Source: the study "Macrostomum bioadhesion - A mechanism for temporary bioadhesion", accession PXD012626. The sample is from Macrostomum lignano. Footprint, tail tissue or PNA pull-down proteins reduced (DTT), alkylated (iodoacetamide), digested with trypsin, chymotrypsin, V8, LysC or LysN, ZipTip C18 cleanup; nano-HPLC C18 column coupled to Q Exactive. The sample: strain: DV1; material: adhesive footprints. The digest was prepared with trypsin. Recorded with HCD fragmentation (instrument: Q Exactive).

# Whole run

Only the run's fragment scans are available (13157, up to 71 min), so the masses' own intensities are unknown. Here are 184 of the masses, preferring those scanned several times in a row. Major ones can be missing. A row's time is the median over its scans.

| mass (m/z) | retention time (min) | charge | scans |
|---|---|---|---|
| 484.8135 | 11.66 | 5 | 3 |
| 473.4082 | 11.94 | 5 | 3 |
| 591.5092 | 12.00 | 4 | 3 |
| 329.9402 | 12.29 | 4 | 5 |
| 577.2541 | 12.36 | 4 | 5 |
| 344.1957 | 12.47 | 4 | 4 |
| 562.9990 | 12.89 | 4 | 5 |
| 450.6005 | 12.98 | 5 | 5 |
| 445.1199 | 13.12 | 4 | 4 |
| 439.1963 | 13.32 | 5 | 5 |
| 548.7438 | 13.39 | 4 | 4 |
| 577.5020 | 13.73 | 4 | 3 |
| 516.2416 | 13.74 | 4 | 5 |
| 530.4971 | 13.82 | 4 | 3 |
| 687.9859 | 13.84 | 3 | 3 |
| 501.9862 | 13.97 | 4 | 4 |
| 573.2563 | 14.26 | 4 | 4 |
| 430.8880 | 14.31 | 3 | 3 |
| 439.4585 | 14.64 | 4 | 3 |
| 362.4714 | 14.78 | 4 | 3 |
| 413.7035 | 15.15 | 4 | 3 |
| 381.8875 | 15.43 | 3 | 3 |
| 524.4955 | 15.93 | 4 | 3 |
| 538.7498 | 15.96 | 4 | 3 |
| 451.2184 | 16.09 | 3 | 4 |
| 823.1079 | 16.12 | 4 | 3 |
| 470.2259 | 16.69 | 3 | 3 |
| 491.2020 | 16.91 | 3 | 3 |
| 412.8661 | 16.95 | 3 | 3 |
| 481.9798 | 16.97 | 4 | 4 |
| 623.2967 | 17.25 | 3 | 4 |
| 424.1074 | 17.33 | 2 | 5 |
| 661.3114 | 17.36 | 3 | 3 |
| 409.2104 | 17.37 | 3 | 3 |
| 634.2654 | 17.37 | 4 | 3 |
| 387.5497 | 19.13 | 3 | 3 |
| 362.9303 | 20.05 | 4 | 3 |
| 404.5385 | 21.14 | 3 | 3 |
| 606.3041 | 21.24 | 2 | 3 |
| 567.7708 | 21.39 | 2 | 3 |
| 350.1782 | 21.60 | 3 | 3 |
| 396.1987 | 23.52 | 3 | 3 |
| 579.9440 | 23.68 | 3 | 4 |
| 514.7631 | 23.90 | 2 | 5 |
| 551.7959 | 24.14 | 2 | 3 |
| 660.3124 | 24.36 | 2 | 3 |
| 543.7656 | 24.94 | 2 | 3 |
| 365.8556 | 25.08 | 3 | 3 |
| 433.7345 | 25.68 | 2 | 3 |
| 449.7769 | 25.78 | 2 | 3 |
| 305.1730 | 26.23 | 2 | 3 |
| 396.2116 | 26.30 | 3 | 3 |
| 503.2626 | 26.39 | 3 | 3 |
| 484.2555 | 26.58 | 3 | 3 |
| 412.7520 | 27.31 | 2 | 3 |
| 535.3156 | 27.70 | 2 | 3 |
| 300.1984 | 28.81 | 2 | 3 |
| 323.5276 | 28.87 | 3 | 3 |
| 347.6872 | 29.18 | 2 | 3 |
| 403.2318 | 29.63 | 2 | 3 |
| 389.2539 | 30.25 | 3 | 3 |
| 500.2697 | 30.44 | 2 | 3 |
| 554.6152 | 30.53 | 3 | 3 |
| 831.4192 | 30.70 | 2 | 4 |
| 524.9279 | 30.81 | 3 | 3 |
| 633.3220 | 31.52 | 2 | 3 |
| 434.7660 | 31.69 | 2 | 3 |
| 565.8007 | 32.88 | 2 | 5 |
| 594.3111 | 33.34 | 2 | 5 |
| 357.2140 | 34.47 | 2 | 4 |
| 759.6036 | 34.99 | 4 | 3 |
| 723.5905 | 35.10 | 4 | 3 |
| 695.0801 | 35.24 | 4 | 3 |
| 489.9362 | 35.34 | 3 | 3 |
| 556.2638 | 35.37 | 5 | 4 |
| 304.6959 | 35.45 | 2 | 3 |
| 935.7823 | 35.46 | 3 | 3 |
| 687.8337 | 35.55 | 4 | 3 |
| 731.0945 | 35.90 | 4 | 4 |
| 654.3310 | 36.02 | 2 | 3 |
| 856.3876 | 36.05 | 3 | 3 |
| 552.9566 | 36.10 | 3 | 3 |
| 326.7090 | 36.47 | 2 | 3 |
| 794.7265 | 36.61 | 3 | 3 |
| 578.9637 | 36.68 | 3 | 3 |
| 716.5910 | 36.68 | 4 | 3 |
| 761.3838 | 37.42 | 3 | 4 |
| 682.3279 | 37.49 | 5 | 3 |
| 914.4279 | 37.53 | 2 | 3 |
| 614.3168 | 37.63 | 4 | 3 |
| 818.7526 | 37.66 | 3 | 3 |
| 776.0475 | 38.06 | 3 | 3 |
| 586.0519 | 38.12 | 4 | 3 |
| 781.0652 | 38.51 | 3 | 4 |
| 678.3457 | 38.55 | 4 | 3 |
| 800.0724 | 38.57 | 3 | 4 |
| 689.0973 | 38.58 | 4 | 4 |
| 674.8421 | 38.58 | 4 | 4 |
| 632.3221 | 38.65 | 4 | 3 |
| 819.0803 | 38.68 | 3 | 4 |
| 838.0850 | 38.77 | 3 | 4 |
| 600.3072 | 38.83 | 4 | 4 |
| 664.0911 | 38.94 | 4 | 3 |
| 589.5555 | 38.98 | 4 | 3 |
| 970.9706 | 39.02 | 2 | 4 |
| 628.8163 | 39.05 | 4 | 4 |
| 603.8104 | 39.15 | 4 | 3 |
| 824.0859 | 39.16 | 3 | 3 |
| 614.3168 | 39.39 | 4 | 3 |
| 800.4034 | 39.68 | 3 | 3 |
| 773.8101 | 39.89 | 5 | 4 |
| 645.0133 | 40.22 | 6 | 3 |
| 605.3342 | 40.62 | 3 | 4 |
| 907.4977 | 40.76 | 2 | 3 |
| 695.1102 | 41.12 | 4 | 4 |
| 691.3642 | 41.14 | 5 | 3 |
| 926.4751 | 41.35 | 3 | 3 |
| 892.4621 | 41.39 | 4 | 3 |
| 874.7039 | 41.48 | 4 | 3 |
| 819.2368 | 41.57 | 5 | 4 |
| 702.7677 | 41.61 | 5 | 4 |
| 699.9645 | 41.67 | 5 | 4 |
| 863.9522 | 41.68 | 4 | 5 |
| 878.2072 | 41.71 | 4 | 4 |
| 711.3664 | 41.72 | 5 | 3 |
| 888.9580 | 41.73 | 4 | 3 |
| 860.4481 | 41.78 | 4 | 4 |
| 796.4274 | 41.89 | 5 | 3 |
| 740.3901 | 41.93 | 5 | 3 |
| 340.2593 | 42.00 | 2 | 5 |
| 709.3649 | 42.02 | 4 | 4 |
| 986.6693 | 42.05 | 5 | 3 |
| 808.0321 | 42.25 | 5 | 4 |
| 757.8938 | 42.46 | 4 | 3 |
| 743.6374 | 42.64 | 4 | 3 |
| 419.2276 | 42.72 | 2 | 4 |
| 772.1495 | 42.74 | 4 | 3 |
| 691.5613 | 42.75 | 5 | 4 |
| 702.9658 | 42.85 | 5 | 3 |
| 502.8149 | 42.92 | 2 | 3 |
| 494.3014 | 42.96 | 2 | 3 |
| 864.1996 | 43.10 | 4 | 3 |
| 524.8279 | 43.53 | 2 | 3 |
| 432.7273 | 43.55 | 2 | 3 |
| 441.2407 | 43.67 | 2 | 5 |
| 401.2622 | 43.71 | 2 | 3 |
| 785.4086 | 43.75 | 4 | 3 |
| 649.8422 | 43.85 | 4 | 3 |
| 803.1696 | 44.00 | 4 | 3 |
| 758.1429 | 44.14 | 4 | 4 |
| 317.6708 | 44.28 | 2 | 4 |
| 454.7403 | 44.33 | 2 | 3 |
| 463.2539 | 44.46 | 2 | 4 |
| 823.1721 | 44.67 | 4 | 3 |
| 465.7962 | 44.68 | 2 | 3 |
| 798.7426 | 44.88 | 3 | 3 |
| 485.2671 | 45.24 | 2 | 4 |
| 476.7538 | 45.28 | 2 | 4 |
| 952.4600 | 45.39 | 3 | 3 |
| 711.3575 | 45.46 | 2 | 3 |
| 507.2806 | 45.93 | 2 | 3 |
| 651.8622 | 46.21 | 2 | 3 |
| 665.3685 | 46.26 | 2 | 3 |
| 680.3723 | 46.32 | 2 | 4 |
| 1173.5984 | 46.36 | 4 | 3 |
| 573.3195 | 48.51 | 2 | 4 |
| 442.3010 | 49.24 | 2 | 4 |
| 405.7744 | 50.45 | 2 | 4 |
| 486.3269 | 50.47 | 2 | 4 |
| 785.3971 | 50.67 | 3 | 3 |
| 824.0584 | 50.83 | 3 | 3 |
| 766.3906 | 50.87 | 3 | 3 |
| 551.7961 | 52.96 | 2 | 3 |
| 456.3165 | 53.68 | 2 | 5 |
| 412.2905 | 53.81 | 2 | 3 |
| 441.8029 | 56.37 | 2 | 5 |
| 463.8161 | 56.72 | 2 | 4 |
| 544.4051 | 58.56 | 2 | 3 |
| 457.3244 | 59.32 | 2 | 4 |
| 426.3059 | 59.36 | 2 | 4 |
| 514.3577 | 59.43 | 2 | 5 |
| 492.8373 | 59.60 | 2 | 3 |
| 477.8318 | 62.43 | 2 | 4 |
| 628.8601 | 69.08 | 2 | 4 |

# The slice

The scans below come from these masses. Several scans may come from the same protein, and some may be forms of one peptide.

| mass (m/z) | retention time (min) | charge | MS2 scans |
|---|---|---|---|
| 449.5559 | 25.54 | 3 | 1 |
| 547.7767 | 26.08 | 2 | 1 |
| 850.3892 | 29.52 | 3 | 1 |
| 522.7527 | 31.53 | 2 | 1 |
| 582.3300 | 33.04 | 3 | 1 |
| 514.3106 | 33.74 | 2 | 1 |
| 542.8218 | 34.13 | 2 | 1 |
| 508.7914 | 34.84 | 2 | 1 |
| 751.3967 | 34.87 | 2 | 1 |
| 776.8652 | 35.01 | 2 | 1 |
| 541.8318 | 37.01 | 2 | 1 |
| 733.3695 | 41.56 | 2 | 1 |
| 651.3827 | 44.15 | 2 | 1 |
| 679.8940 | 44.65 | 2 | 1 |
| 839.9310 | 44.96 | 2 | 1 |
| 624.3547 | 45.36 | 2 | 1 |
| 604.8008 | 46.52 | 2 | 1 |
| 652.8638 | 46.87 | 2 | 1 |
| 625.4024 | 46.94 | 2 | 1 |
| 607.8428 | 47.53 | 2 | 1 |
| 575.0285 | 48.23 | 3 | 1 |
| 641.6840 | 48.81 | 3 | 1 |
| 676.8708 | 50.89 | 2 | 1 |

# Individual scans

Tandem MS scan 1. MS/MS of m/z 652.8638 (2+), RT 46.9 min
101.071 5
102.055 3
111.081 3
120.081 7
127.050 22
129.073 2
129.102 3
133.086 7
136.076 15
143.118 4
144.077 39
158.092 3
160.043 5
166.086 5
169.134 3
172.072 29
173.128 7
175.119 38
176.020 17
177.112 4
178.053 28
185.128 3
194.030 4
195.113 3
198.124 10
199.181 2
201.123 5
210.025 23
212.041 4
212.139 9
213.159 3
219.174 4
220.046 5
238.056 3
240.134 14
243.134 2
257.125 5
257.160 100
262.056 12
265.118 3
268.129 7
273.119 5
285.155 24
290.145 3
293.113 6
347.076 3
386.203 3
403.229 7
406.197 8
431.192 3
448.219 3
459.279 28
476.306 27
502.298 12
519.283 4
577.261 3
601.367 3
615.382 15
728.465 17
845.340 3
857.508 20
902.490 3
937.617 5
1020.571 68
Rank 1: (+57.02)-NIYELLVLDR - 85%
From: Peptidase_M13 domain-containing protein (A0A1I8GQK7)
Assigned peaks:
102.055	E immonium
136.076	Y immonium
144.077	a1
158.092	y1-17
172.072	b1
175.119	y1
213.159	int(LV)
243.134	int(EL)
257.160	a2
265.118	int(YE-28)
268.129	b2-17
273.119	y2-17
285.155	b2
290.145	y2
293.113	int(YE)
386.203	y3-17
403.229	y3
406.197	int(IYE)
431.192	b3-17
448.219	b3
502.298	y4
519.283	int(IYEL)
577.261	b4
615.382	y5
728.465	y6
857.508	y7
902.490	b7
1020.571	y8

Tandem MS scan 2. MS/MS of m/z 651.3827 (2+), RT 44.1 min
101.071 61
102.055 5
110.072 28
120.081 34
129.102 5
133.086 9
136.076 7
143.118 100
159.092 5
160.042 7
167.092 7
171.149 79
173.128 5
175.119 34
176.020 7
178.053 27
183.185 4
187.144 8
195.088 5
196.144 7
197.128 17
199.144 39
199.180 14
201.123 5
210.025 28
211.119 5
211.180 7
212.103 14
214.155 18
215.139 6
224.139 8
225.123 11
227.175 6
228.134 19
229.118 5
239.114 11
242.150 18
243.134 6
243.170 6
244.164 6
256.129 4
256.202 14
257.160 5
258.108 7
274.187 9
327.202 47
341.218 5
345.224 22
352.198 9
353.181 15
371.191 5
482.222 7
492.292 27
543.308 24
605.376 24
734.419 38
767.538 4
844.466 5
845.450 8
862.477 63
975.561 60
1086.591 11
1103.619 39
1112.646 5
Rank 1: VVQLQELFAVR - 99%
From: DHC_N1 domain-containing protein (A0A1I8HMD7)
Assigned peaks:
101.071	Q immonium
102.055	E immonium
120.081	F immonium
171.149	a2
175.119	y1
199.144	b2
214.155	int(QL-28)
215.139	int(EL-28)
225.123	int(EL-18)
228.134	int(VQ)
242.150	int(QL)
243.134	int(EL)
257.160	y2-17
258.108	int(QE)
274.187	y2
327.202	b3
341.218	int(VQL)
345.224	y3
353.181	int(LQE-18)
371.191	int(LQE)
492.292	y4
543.308	y9-18^2
605.376	y5
734.419	y6
844.466	y7-18
845.450	y7-17
862.477	y7
975.561	y8
1086.591	y9-17
1103.619	y9

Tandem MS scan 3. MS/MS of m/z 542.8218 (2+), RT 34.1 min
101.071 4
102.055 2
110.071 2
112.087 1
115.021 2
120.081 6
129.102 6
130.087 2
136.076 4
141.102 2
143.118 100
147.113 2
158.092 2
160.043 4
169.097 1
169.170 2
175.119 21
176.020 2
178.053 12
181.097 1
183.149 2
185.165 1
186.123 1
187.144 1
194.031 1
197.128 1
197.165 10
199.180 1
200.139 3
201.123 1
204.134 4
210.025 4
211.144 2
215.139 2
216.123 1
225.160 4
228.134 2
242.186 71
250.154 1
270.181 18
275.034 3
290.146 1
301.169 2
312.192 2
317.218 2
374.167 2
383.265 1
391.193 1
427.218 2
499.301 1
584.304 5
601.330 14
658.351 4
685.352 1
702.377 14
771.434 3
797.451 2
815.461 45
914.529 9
Rank 1: (+57.02)-LVITPLTDR - 90%
From: DHC_N1 domain-containing protein (A0A1I8HMD7)
Assigned peaks:
112.087	R-17 immonium
143.118	a1
158.092	y1-17
175.119	y1
183.149	int(PL-28)
187.144	int(IT-28)
197.128	int(IT-18)
211.144	int(PL)
215.139	int(IT)
242.186	a2
270.181	b2
290.146	y2
301.169	y5^2
312.192	int(ITP)
374.167	y3-17
383.265	b3
391.193	y3
427.218	int(PLTD)
584.304	y5-17
601.330	y5
685.352	y6-17
702.377	y6
797.451	y7-18
815.461	y7
914.529	y8

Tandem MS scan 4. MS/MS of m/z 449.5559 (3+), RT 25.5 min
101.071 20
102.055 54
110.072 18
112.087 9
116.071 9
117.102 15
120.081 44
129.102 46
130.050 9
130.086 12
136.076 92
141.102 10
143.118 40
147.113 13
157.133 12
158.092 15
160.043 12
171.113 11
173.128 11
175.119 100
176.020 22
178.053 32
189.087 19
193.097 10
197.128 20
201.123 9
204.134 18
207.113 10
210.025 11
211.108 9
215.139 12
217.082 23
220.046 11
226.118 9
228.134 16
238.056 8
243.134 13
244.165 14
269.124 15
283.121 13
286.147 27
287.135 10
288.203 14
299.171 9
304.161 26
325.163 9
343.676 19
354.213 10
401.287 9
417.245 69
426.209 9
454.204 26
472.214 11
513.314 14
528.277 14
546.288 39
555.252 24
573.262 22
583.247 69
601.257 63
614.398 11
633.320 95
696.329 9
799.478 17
Rank 1: EGREEISELER - 99%
From: Coiled-coil domain-containing protein 151 (A0A1I8IHX6)
Assigned peaks:
102.055	a1
112.087	R-17 immonium
158.092	y1-17
173.128	int(IS-28)
175.119	y1
189.087	int(SE-28)
201.123	int(IS)
215.139	int(EI-28)
217.082	int(SE)
243.134	int(EI)
286.147	y2-18
287.135	y2-17
304.161	y2
325.163	b3-18
417.245	y3
454.204	b4-18
472.214	b4
528.277	y4-18
546.288	y4
573.262	a5
583.247	b5-18
601.257	b5
633.320	y5
696.329	b6-18

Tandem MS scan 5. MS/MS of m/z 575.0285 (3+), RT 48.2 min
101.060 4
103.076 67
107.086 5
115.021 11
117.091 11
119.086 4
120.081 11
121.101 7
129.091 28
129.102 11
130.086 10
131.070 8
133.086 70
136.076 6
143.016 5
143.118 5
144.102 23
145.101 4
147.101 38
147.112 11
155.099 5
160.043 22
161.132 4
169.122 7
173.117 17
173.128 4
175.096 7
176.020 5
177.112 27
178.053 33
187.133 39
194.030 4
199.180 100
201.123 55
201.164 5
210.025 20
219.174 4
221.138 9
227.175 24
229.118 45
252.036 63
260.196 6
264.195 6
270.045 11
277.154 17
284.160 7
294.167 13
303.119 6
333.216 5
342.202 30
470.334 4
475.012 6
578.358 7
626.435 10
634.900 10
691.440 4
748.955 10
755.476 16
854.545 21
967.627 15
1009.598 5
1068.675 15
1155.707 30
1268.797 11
Rank 1: LIDILSTLVERPLIK - 99%
From: DHC_N1 domain-containing protein (A0A1I8HMD7)
Assigned peaks:
129.102	y1-18
130.086	y1-17
147.112	y1
199.180	a2
227.175	b2
260.196	y2
342.202	b3
470.334	y4
578.358	y10^2
626.435	y5
634.900	y11^2
691.440	y12^2
748.955	y13^2
755.476	y6
854.545	y7
967.627	y8
1068.675	y9
1155.707	y10
1268.797	y11

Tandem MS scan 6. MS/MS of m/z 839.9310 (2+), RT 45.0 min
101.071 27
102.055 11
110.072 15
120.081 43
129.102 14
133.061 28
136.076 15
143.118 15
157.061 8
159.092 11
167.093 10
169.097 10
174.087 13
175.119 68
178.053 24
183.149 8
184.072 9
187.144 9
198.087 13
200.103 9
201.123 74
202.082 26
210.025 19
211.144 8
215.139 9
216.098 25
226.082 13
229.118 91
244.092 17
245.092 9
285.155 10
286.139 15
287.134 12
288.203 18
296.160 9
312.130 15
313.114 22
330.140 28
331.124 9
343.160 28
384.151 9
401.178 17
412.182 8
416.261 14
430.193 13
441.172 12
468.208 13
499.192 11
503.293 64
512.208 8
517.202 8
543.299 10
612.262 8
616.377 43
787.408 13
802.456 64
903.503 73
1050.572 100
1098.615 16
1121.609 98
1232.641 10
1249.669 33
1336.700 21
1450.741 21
Rank 1: VENSQAFTWLSQLR - 99%
From: DHC_N1 domain-containing protein (A0A1I8HMD7)
Assigned peaks:
101.071	Q immonium
102.055	E immonium
120.081	F immonium
159.092	W immonium
174.087	int(NS-28)
175.119	y1
184.072	int(NS-18)
198.087	int(SQ-18)
200.103	int(QA)
201.123	a2
202.082	int(NS)
216.098	int(SQ)
226.082	int(EN-18)
229.118	b2
244.092	int(EN)
287.134	int(SQA)
288.203	y2
312.130	int(NSQ-18)
313.114	int(ENS-18)
330.140	int(NSQ)
331.124	int(ENS)
343.160	b3
401.178	int(NSQA)
412.182	b4-18
416.261	y3
430.193	b4
503.293	y4
612.262	b6-17
616.377	y5
802.456	y6
903.503	y7
1050.572	y8
1121.609	y9
1232.641	y10-17
1249.669	y10
1336.700	y11
1450.741	y12

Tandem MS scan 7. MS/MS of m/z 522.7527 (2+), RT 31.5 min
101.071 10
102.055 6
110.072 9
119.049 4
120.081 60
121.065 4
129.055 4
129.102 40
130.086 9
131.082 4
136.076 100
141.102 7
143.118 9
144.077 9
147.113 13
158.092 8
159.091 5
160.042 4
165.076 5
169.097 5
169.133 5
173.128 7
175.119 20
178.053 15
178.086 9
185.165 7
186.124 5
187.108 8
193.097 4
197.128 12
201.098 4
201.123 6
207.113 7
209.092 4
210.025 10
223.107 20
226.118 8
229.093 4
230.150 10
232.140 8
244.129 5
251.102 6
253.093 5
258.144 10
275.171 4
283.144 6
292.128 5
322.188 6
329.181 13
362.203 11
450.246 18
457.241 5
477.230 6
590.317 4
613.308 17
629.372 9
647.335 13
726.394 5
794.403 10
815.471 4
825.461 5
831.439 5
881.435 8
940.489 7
Rank 1: YSFGLDSGAK - 99%
From: Peptidase_M13 domain-containing protein (A0A1I8GQK7)
Assigned peaks:
120.081	F immonium
129.102	y1-18
130.086	y1-17
136.076	Y immonium
147.113	y1
201.123	y2-17
223.107	a2
251.102	b2
258.144	y3-17
275.171	y3
292.128	int(SFG)
362.203	y4
477.230	y5
590.317	y6
647.335	y7
794.403	y8
881.435	y9

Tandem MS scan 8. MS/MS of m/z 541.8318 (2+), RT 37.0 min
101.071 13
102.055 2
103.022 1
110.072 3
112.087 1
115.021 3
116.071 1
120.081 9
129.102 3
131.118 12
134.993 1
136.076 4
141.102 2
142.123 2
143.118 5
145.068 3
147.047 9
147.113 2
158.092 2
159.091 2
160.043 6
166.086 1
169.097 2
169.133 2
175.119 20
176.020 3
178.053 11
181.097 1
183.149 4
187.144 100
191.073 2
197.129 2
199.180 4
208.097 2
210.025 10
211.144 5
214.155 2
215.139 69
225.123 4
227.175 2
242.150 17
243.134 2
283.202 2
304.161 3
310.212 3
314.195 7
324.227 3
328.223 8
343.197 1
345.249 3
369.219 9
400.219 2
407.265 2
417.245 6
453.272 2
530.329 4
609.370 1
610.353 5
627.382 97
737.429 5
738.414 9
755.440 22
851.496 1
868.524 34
Rank 1: TLLQPILER - 99%
From: Peptidase_M13 domain-containing protein (A0A1I8GQK7)
Assigned peaks:
101.071	Q immonium
102.055	E immonium
112.087	R-17 immonium
158.092	y1-17
175.119	y1
183.149	int(PI-28)
187.144	a2
197.129	b2-18
199.180	int(LL-28)
211.144	int(PI)
214.155	int(LQ-28)
215.139	b2
225.123	int(LE-18)
227.175	int(LL)
242.150	int(LQ)
243.134	int(LE)
304.161	y2
310.212	b3-18
314.195	y5^2
324.227	int(PIL)
328.223	b3
369.219	y6-18^2
400.219	y3-17
417.245	y3
453.272	int(PILE)
530.329	y4
609.370	y5-18
610.353	y5-17
627.382	y5
737.429	y6-18
738.414	y6-17
755.440	y6
851.496	y7-17
868.524	y7

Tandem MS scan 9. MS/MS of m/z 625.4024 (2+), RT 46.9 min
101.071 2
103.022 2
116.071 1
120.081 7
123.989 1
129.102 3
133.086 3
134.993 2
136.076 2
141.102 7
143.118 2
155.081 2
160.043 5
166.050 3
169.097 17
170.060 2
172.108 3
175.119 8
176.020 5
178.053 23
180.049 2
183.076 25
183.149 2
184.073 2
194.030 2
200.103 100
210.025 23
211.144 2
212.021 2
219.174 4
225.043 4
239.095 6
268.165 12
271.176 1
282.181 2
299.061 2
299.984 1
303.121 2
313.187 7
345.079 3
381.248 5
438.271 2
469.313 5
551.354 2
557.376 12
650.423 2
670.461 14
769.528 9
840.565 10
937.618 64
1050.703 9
Rank 1: AQLPAVLGLVIR - 99%
From: Ubiquitin-like domain-containing protein (BOX15_Mlig009225g1, A0A267H4B7)
Assigned peaks:
101.071	Q immonium
141.102	int(PA-28)
169.097	int(PA)
172.108	a2
175.119	y1
183.076	b2-17
183.149	int(LP-28)
200.103	b2
211.144	int(LP)
268.165	int(PAV)
271.176	y2-17
282.181	int(LPA)
313.187	b3
381.248	int(LPAV)
438.271	int(PAVLG)
469.313	y9^2
551.354	int(PAVLGL)
557.376	y5
670.461	y6
769.528	y7
840.565	y8
937.618	y9
1050.703	y10

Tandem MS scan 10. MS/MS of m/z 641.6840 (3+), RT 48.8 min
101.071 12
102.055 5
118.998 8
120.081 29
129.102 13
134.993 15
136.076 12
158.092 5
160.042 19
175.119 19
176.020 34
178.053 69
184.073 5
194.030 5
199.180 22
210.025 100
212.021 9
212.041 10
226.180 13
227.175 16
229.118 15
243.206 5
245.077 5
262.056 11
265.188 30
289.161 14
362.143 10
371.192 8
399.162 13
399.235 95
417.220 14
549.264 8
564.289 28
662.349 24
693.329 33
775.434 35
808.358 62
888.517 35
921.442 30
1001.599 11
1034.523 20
Rank 1: KYEQLLILLDEFQNR via the M+1 peak - 99%
From: DHC_N1 domain-containing protein (A0A1I8HMD7)
Assigned peaks:
101.071	Q immonium
102.055	E immonium
120.081	F immonium
136.076	Y immonium
158.092	y1-17
175.119	y1
199.180	int(LL-28)
227.175	int(LL)
229.118	int(LD)
245.077	int(DE)
289.161	y2
371.192	int(EQL)
417.220	y3
549.264	b4
564.289	y4
662.349	b5
693.329	y5
775.434	b6
808.358	y6
888.517	b7
921.442	y7
1001.599	b8
1034.523	y8

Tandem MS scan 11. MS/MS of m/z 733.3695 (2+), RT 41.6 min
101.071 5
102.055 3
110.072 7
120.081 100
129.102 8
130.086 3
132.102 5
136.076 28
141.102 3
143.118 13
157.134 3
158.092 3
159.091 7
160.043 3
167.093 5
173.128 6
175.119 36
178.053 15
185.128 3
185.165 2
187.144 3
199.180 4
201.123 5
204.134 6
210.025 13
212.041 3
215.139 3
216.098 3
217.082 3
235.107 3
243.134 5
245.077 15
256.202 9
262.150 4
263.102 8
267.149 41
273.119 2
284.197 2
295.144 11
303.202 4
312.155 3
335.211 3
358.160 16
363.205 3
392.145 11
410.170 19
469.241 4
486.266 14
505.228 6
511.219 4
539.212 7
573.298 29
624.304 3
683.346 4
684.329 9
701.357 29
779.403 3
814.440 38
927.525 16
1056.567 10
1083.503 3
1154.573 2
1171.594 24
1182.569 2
Rank 1: FFDELLQSPVDR - 99%
From: Peptidase_M13 domain-containing protein (A0A1I8GQK7)
Assigned peaks:
101.071	Q immonium
102.055	E immonium
120.081	F immonium
158.092	y1-17
175.119	y1
215.139	int(EL-28)
216.098	int(QS)
217.082	int(DE-28)
235.107	int(FD-28)
243.134	int(EL)
245.077	int(DE)
263.102	int(FD)
267.149	a2
273.119	y2-17
295.144	b2
312.155	int(PVD)
358.160	int(DEL)
392.145	int(FDE)
410.170	b3
469.241	y4-17
486.266	y4
505.228	int(FDEL)
511.219	a4
539.212	b4
573.298	y5
683.346	y6-18
684.329	y6-17
701.357	y6
814.440	y7
927.525	y8
1056.567	y9
1154.573	y10-17
1171.594	y10

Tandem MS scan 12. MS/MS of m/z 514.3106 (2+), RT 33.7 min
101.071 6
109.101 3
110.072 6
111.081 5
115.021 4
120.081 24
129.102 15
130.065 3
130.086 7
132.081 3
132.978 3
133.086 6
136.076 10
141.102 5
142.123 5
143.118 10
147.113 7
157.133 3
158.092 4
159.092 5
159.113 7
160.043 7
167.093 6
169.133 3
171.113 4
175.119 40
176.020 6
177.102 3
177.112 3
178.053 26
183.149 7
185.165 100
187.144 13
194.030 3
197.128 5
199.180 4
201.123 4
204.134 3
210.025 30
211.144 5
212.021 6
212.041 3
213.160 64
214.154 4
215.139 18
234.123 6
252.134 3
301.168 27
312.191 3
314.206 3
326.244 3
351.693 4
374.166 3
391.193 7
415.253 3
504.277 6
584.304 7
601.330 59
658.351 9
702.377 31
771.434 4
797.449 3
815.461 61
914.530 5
Relative to scan 3, this peptide measures about 57.02 Da lighter. Recurring here: that scan's y1, y3, y5, y5^2, y6, y7 and y8. Moved by the same mass: scan 3's b2 to 213.160, b3 to 326.244.
Rank 1: LVITPLTDR - 99%
From: DHC_N1 domain-containing protein (A0A1I8HMD7)
Assigned peaks:
158.092	y1-17
175.119	y1
183.149	int(PL-28)
185.165	a2
187.144	int(IT-28)
197.128	int(IT-18)
211.144	int(PL)
213.160	b2
215.139	int(IT)
301.168	y5^2
312.191	int(ITP)
314.206	int(VIT)
326.244	b3
351.693	y6^2
374.166	y3-17
391.193	y3
504.277	y4
584.304	y5-17
601.330	y5
702.377	y6
797.449	y7-18
815.461	y7
914.530	y8

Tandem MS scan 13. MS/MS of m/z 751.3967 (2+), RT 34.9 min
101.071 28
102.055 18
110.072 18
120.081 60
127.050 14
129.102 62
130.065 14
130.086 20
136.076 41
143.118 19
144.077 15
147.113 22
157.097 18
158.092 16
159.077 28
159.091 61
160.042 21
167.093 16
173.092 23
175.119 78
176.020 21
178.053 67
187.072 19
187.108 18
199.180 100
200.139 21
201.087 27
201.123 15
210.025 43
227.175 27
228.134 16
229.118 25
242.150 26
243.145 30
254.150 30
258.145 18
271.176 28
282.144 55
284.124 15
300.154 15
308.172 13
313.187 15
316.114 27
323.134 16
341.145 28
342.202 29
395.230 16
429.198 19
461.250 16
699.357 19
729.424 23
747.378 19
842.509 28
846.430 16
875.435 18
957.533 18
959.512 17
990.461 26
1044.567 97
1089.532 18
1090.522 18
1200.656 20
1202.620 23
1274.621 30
Rank 1: EATGVSDLNEVVIR - 99%
From: Coiled-coil domain-containing protein 151 (A0A1I8IHX6)
Assigned peaks:
102.055	a1
158.092	y1-17
173.092	a2
175.119	y1
201.087	b2
258.145	int(TGV)
271.176	y2-17
284.124	b3-18
341.145	b4-18
729.424	y6
842.509	y7
957.533	y8
1044.567	y9
1200.656	y11

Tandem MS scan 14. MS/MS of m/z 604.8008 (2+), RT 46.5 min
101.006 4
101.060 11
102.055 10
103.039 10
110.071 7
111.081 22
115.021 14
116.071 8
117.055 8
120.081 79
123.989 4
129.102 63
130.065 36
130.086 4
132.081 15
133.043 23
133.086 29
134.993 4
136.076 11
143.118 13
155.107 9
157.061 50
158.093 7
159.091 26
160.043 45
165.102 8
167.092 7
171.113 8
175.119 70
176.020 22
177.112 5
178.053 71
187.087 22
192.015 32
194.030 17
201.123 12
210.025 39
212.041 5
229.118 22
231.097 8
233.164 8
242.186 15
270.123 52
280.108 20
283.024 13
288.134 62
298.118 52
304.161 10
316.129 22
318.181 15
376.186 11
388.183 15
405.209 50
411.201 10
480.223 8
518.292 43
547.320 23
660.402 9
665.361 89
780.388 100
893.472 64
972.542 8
Rank 1: EWLDFLTER - 99%
From: Peptidase_M13 domain-containing protein (A0A1I8GQK7)
Assigned peaks:
102.055	a1
120.081	F immonium
158.093	y1-17
159.091	W immonium
175.119	y1
201.123	int(LD-28)
229.118	int(LD)
231.097	int(TE)
288.134	a2
298.118	b2-18
304.161	y2
316.129	b2
376.186	int(LDF)
388.183	y3-17
405.209	y3
411.201	b3-18
518.292	y4
665.361	y5
780.388	y6
893.472	y7

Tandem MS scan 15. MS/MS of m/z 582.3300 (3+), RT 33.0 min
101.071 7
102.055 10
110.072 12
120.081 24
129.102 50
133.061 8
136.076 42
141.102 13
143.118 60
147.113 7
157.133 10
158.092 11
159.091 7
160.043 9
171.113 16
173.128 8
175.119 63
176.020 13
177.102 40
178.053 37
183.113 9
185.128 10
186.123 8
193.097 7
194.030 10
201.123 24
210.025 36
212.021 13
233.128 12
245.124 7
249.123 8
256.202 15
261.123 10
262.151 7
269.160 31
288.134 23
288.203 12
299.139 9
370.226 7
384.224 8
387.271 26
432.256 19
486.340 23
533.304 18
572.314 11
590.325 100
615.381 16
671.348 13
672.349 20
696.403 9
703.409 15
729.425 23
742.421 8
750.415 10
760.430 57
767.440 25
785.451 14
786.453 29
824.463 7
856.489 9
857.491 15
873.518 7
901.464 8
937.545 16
Rank 1: IKEATGVSDLNEVVIR via the M+2 peak - 99%
From: Coiled-coil domain-containing protein 151 (A0A1I8IHX6)
Assigned peaks:
102.055	E immonium
158.092	y1-17
175.119	y1
288.203	y2
387.271	y3
486.340	y4
615.381	y5
729.425	y6
901.464	b9

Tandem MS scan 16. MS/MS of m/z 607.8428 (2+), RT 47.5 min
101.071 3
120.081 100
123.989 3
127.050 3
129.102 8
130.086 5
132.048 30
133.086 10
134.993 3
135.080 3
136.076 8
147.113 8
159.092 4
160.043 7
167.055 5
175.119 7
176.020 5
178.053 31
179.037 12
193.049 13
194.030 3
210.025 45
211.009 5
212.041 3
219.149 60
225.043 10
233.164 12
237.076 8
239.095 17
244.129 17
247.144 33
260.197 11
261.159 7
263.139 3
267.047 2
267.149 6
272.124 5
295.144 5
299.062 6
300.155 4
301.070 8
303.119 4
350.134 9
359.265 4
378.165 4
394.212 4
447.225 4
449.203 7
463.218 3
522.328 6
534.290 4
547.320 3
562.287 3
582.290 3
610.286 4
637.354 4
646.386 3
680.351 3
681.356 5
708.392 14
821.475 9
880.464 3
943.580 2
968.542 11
Rank 1: VFFLADYVLK - 99%
From: DHC_N1 domain-containing protein (A0A1I8HMD7)
Assigned peaks:
120.081	F immonium
129.102	y1-18
130.086	y1-17
136.076	Y immonium
147.113	y1
219.149	a2
233.164	int(FL-28)
247.144	b2
260.197	y2
261.159	int(FL)
263.139	int(YV)
267.149	int(FF-28)
295.144	int(FF)
300.155	int(LAD)
350.134	int(ADY)
359.265	y3
378.165	int(DYV)
394.212	b3
447.225	int(FLAD)
449.203	int(ADYV)
463.218	int(LADY)
522.328	y4
637.354	y5
708.392	y6
821.475	y7
968.542	y8

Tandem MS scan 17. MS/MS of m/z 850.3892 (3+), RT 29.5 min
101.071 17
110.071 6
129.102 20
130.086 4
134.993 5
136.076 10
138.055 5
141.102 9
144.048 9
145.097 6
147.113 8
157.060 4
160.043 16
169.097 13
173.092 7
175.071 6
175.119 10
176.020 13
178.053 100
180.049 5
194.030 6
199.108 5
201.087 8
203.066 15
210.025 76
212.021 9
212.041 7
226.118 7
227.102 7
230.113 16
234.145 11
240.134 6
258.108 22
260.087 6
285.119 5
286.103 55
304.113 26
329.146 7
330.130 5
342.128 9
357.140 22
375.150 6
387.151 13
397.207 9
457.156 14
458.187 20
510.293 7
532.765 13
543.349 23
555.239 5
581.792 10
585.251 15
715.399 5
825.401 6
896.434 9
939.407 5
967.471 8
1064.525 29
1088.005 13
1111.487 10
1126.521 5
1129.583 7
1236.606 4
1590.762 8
Rank 1: SDTAPEDDKPQETAPAAAEDLYSK - 99%
From: DHC_N1 domain-containing protein (A0A1I8HMD7)
Assigned peaks:
101.071	Q immonium
129.102	y1-18
130.086	y1-17
136.076	Y immonium
147.113	y1
175.071	a2
199.108	y3^2
203.066	b2
234.145	y2
240.134	int(APA)
286.103	b3-18
304.113	b3
342.128	int(PED)
357.140	b4-18
375.150	b4
387.151	int(AAED)
397.207	y3
457.156	int(PEDD)
510.293	y4
532.765	y10^2
555.239	int(PAAAED)
585.251	int(PEDDK)
825.401	y7
896.434	y8
967.471	y9
1064.525	y10
1088.005	y20^2
1236.606	y12
1590.762	y15

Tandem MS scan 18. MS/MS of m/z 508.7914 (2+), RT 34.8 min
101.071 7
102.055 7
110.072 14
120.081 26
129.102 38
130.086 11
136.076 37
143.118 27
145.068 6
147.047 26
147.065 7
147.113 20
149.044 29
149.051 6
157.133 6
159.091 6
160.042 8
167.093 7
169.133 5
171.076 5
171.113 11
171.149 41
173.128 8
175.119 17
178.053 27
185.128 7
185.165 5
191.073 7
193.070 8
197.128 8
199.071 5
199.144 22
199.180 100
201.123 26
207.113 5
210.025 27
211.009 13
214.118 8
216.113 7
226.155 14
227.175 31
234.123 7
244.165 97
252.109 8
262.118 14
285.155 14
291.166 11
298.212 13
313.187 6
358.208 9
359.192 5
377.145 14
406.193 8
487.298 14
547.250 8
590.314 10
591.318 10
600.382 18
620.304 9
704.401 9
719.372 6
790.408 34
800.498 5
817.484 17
Rank 1: LIAVNFDPK - 90%
From: DHC_N1 domain-containing protein (A0A1I8HMD7)
Assigned peaks:
120.081	F immonium
129.102	y1-18
130.086	y1-17
147.113	y1
199.180	a2
226.155	y2-18
227.175	b2
244.165	y2
285.155	int(AVN)
298.212	b3
359.192	y3
377.145	int(NFD)
620.304	y5
719.372	y6
790.408	y7

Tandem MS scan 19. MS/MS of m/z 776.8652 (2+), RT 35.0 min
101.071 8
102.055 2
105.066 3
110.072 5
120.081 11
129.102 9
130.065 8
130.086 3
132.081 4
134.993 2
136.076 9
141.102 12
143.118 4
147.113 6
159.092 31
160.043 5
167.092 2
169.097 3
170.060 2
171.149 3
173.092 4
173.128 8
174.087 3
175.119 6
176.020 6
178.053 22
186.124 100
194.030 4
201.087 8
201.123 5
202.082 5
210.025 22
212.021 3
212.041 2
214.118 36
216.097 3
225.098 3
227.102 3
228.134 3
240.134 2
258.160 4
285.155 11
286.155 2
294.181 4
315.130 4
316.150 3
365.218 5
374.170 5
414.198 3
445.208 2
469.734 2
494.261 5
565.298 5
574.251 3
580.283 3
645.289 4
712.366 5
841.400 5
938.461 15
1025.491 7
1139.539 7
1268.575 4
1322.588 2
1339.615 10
Rank 1: (+57.02)-GVAENSPEFAEAFK - 70%
From: Peptidase_M13 domain-containing protein (A0A1I8GQK7), if the peptide is right
Assigned peaks:
102.055	E immonium
120.081	F immonium
129.102	y1-18
130.086	y1-17
147.113	y1
173.092	int(AE-28)
174.087	int(NS-28)
186.124	a2
201.087	int(AE)
202.082	int(NS)
214.118	b2
227.102	int(PE)
285.155	b3
294.181	y2
315.130	int(AEN)
365.218	y3
374.170	int(PEF)
414.198	b4
445.208	int(PEFA)
469.734	y8^2
494.261	y4
565.298	y5
574.251	int(PEFAE)
645.289	int(PEFAEA)
712.366	y6
938.461	y8
1025.491	y9
1139.539	y10
1268.575	y11
1322.588	y12-17
1339.615	y12

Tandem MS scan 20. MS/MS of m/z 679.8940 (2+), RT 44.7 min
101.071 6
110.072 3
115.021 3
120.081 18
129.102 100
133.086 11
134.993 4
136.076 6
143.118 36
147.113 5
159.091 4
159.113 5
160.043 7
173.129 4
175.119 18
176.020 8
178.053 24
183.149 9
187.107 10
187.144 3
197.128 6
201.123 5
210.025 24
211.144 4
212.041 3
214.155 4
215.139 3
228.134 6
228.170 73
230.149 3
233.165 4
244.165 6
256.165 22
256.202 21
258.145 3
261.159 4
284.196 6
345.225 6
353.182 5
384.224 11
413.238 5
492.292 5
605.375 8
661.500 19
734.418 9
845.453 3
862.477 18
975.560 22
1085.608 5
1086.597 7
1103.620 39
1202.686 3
Relative to scan 2, the neutral mass is about 57.02 Da heavier. Shared peaks include scan 2's y1, y3, y4, y5, y6, y7, y8 and y9. Moved by the same mass: scan 2's b2 to 256.165, b3 to 384.224.
Rank 1: (+57.02)-VVQLQELFAVR - 75%
From: DHC_N1 domain-containing protein (A0A1I8HMD7), if the peptide is right
Assigned peaks:
101.071	Q immonium
120.081	F immonium
129.102	a1
175.119	y1
228.134	int(VQ)
228.170	a2
233.165	int(LF-28)
256.165	b2
261.159	int(LF)
345.225	y3
384.224	b3
492.292	y4
605.375	y5
734.418	y6
845.453	y7-17
862.477	y7
975.560	y8
1085.608	b9
1086.597	y9-17
1103.620	y9
1202.686	y10

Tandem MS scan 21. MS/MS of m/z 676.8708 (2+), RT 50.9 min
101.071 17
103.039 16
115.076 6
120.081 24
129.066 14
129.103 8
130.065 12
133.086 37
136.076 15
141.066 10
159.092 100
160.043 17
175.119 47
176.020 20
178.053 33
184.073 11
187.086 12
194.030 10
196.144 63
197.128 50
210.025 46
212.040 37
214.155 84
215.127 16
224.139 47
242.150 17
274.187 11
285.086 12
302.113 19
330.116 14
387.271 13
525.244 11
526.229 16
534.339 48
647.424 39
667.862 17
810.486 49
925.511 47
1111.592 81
Rank 1: QLWDYIFLVR - 99%
From: DHC_N1 domain-containing protein (A0A1I8HMD7)
Assigned peaks:
101.071	a1
120.081	F immonium
136.076	Y immonium
159.092	W immonium
175.119	y1
214.155	a2
224.139	b2-18
242.150	b2
274.187	y2
302.113	int(WD)
387.271	y3
525.244	b4-18
526.229	b4-17
534.339	y4
647.424	y5
667.862	parent-18^2
810.486	y6
925.511	y7
1111.592	y8

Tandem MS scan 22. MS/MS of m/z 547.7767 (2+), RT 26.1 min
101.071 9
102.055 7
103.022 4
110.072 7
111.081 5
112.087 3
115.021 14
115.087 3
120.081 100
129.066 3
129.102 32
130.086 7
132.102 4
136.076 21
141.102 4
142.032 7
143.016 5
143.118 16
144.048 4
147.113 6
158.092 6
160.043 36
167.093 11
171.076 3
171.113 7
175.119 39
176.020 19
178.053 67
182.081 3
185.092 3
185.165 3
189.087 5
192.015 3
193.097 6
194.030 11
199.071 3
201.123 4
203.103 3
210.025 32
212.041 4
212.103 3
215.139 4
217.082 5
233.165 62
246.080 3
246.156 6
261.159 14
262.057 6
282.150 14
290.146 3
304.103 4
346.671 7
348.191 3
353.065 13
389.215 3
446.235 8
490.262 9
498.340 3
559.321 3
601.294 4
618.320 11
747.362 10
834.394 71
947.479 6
Rank 1: FLSEQTVDR - 99%
From: DHC_N1 domain-containing protein (A0A1I8HMD7)
Assigned peaks:
101.071	Q immonium
102.055	E immonium
112.087	R-17 immonium
120.081	F immonium
158.092	y1-17
175.119	y1
189.087	int(SE-28)
199.071	int(SE-18)
201.123	int(LS)
217.082	int(SE)
233.165	a2
261.159	b2
290.146	y2
348.191	b3
389.215	y3
490.262	y4
601.294	y5-17
618.320	y5
747.362	y6
834.394	y7
947.479	y8

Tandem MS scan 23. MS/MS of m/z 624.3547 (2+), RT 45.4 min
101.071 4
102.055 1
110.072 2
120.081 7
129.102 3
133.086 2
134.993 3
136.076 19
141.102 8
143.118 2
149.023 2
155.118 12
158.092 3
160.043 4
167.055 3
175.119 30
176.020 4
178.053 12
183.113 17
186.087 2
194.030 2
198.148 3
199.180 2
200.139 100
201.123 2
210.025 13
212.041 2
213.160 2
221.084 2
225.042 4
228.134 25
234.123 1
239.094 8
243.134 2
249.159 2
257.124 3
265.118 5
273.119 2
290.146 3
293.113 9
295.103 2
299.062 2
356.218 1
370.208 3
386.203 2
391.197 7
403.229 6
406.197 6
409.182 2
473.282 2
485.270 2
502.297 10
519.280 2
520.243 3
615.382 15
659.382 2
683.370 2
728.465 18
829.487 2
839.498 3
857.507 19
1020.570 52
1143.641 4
Compared with scan 1, the neutral mass is about 57.02 Da lighter. Shared peaks include scan 1's y1, y2, y3, y4, y5, y6, y7 and y8. Shifted by that mass: that scan's b2 to 228.134, b3 to 391.197, b4 to 520.243.
Rank 1: NIYELLVLDR - 99%
From: Peptidase_M13 domain-containing protein (A0A1I8GQK7)
Assigned peaks:
102.055	E immonium
136.076	Y immonium
158.092	y1-17
175.119	y1
200.139	a2
213.160	int(LV)
228.134	b2
243.134	int(EL)
265.118	int(YE-28)
273.119	y2-17
290.146	y2
293.113	int(YE)
356.218	int(ELL)
386.203	y3-17
391.197	b3
403.229	y3
406.197	int(IYE)
485.270	y4-17
502.297	y4
519.280	int(IYEL)
520.243	b4
615.382	y5
728.465	y6
839.498	y7-18
857.507	y7
1020.570	y8

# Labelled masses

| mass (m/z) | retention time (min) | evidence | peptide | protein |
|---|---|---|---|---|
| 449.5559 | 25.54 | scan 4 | EGREEISELER | Coiled-coil domain-containing protein 151 (A0A1I8IHX6) |
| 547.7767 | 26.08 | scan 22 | FLSEQTVDR | DHC_N1 domain-containing protein (A0A1I8HMD7) |
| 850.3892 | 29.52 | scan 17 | SDTAPEDDKPQETAPAAAEDLYSK | DHC_N1 domain-containing protein (A0A1I8HMD7) |
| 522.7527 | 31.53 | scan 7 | YSFGLDSGAK | Peptidase_M13 domain-containing protein (A0A1I8GQK7) |
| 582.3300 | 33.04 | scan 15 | IKEATGVSDLNEVVIR via the M+2 peak | Coiled-coil domain-containing protein 151 (A0A1I8IHX6) |
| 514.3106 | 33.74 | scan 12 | LVITPLTDR | DHC_N1 domain-containing protein (A0A1I8HMD7) |
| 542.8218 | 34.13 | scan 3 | (+57.02)-LVITPLTDR | DHC_N1 domain-containing protein (A0A1I8HMD7) |
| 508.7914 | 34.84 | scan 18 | LIAVNFDPK | DHC_N1 domain-containing protein (A0A1I8HMD7) |
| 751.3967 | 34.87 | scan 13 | EATGVSDLNEVVIR | Coiled-coil domain-containing protein 151 (A0A1I8IHX6) |
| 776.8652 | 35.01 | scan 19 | (+57.02)-GVAENSPEFAEAFK (uncertain) | Peptidase_M13 domain-containing protein (A0A1I8GQK7), if the peptide is right |
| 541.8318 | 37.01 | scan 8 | TLLQPILER | Peptidase_M13 domain-containing protein (A0A1I8GQK7) |
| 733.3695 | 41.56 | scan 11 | FFDELLQSPVDR | Peptidase_M13 domain-containing protein (A0A1I8GQK7) |
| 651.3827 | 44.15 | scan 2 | VVQLQELFAVR | DHC_N1 domain-containing protein (A0A1I8HMD7) |
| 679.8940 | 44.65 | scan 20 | (+57.02)-VVQLQELFAVR (uncertain) | DHC_N1 domain-containing protein (A0A1I8HMD7), if the peptide is right |
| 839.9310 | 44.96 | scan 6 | VENSQAFTWLSQLR | DHC_N1 domain-containing protein (A0A1I8HMD7) |
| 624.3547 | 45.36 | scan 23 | NIYELLVLDR | Peptidase_M13 domain-containing protein (A0A1I8GQK7) |
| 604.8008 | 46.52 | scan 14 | EWLDFLTER | Peptidase_M13 domain-containing protein (A0A1I8GQK7) |
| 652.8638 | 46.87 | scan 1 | (+57.02)-NIYELLVLDR | Peptidase_M13 domain-containing protein (A0A1I8GQK7) |
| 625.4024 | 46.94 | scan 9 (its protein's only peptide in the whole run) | AQLPAVLGLVIR | Ubiquitin-like domain-containing protein (A0A267H4B7) (rests on one peptide) |
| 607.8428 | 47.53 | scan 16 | VFFLADYVLK | DHC_N1 domain-containing protein (A0A1I8HMD7) |
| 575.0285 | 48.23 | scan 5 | LIDILSTLVERPLIK | DHC_N1 domain-containing protein (A0A1I8HMD7) |
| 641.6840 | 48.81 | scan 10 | KYEQLLILLDEFQNR via the M+1 peak | DHC_N1 domain-containing protein (A0A1I8HMD7) |
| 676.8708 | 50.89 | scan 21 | QLWDYIFLVR | DHC_N1 domain-containing protein (A0A1I8HMD7) |

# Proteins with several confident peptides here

- Scans 1, 7, 8, 11, 14 and 23: 5 peptides of Peptidase_M13 domain-containing protein (A0A1I8GQK7). These scans cover residues 121-130, 269-277, 326-335, 362-373 and 460-468 of its 807 residues. Scan 19 may belong here too.
- Scans 2, 3, 5, 6, 10, 12, 16, 17, 18, 21 and 22: 10 peptides of DHC_N1 domain-containing protein (A0A1I8HMD7). These scans cover residues 251-260, 787-801, 888-902, 932-940, 955-978, 1155-1163, 1554-1563, 2047-2060, 2098-2106 and 2389-2399 of its 4262 residues. Scan 20 may belong here too.
- Scans 4, 13 and 15: 3 peptides of Coiled-coil domain-containing protein 151 (A0A1I8IHX6). These scans cover residues 200-210 and 301-316 of its 539 residues.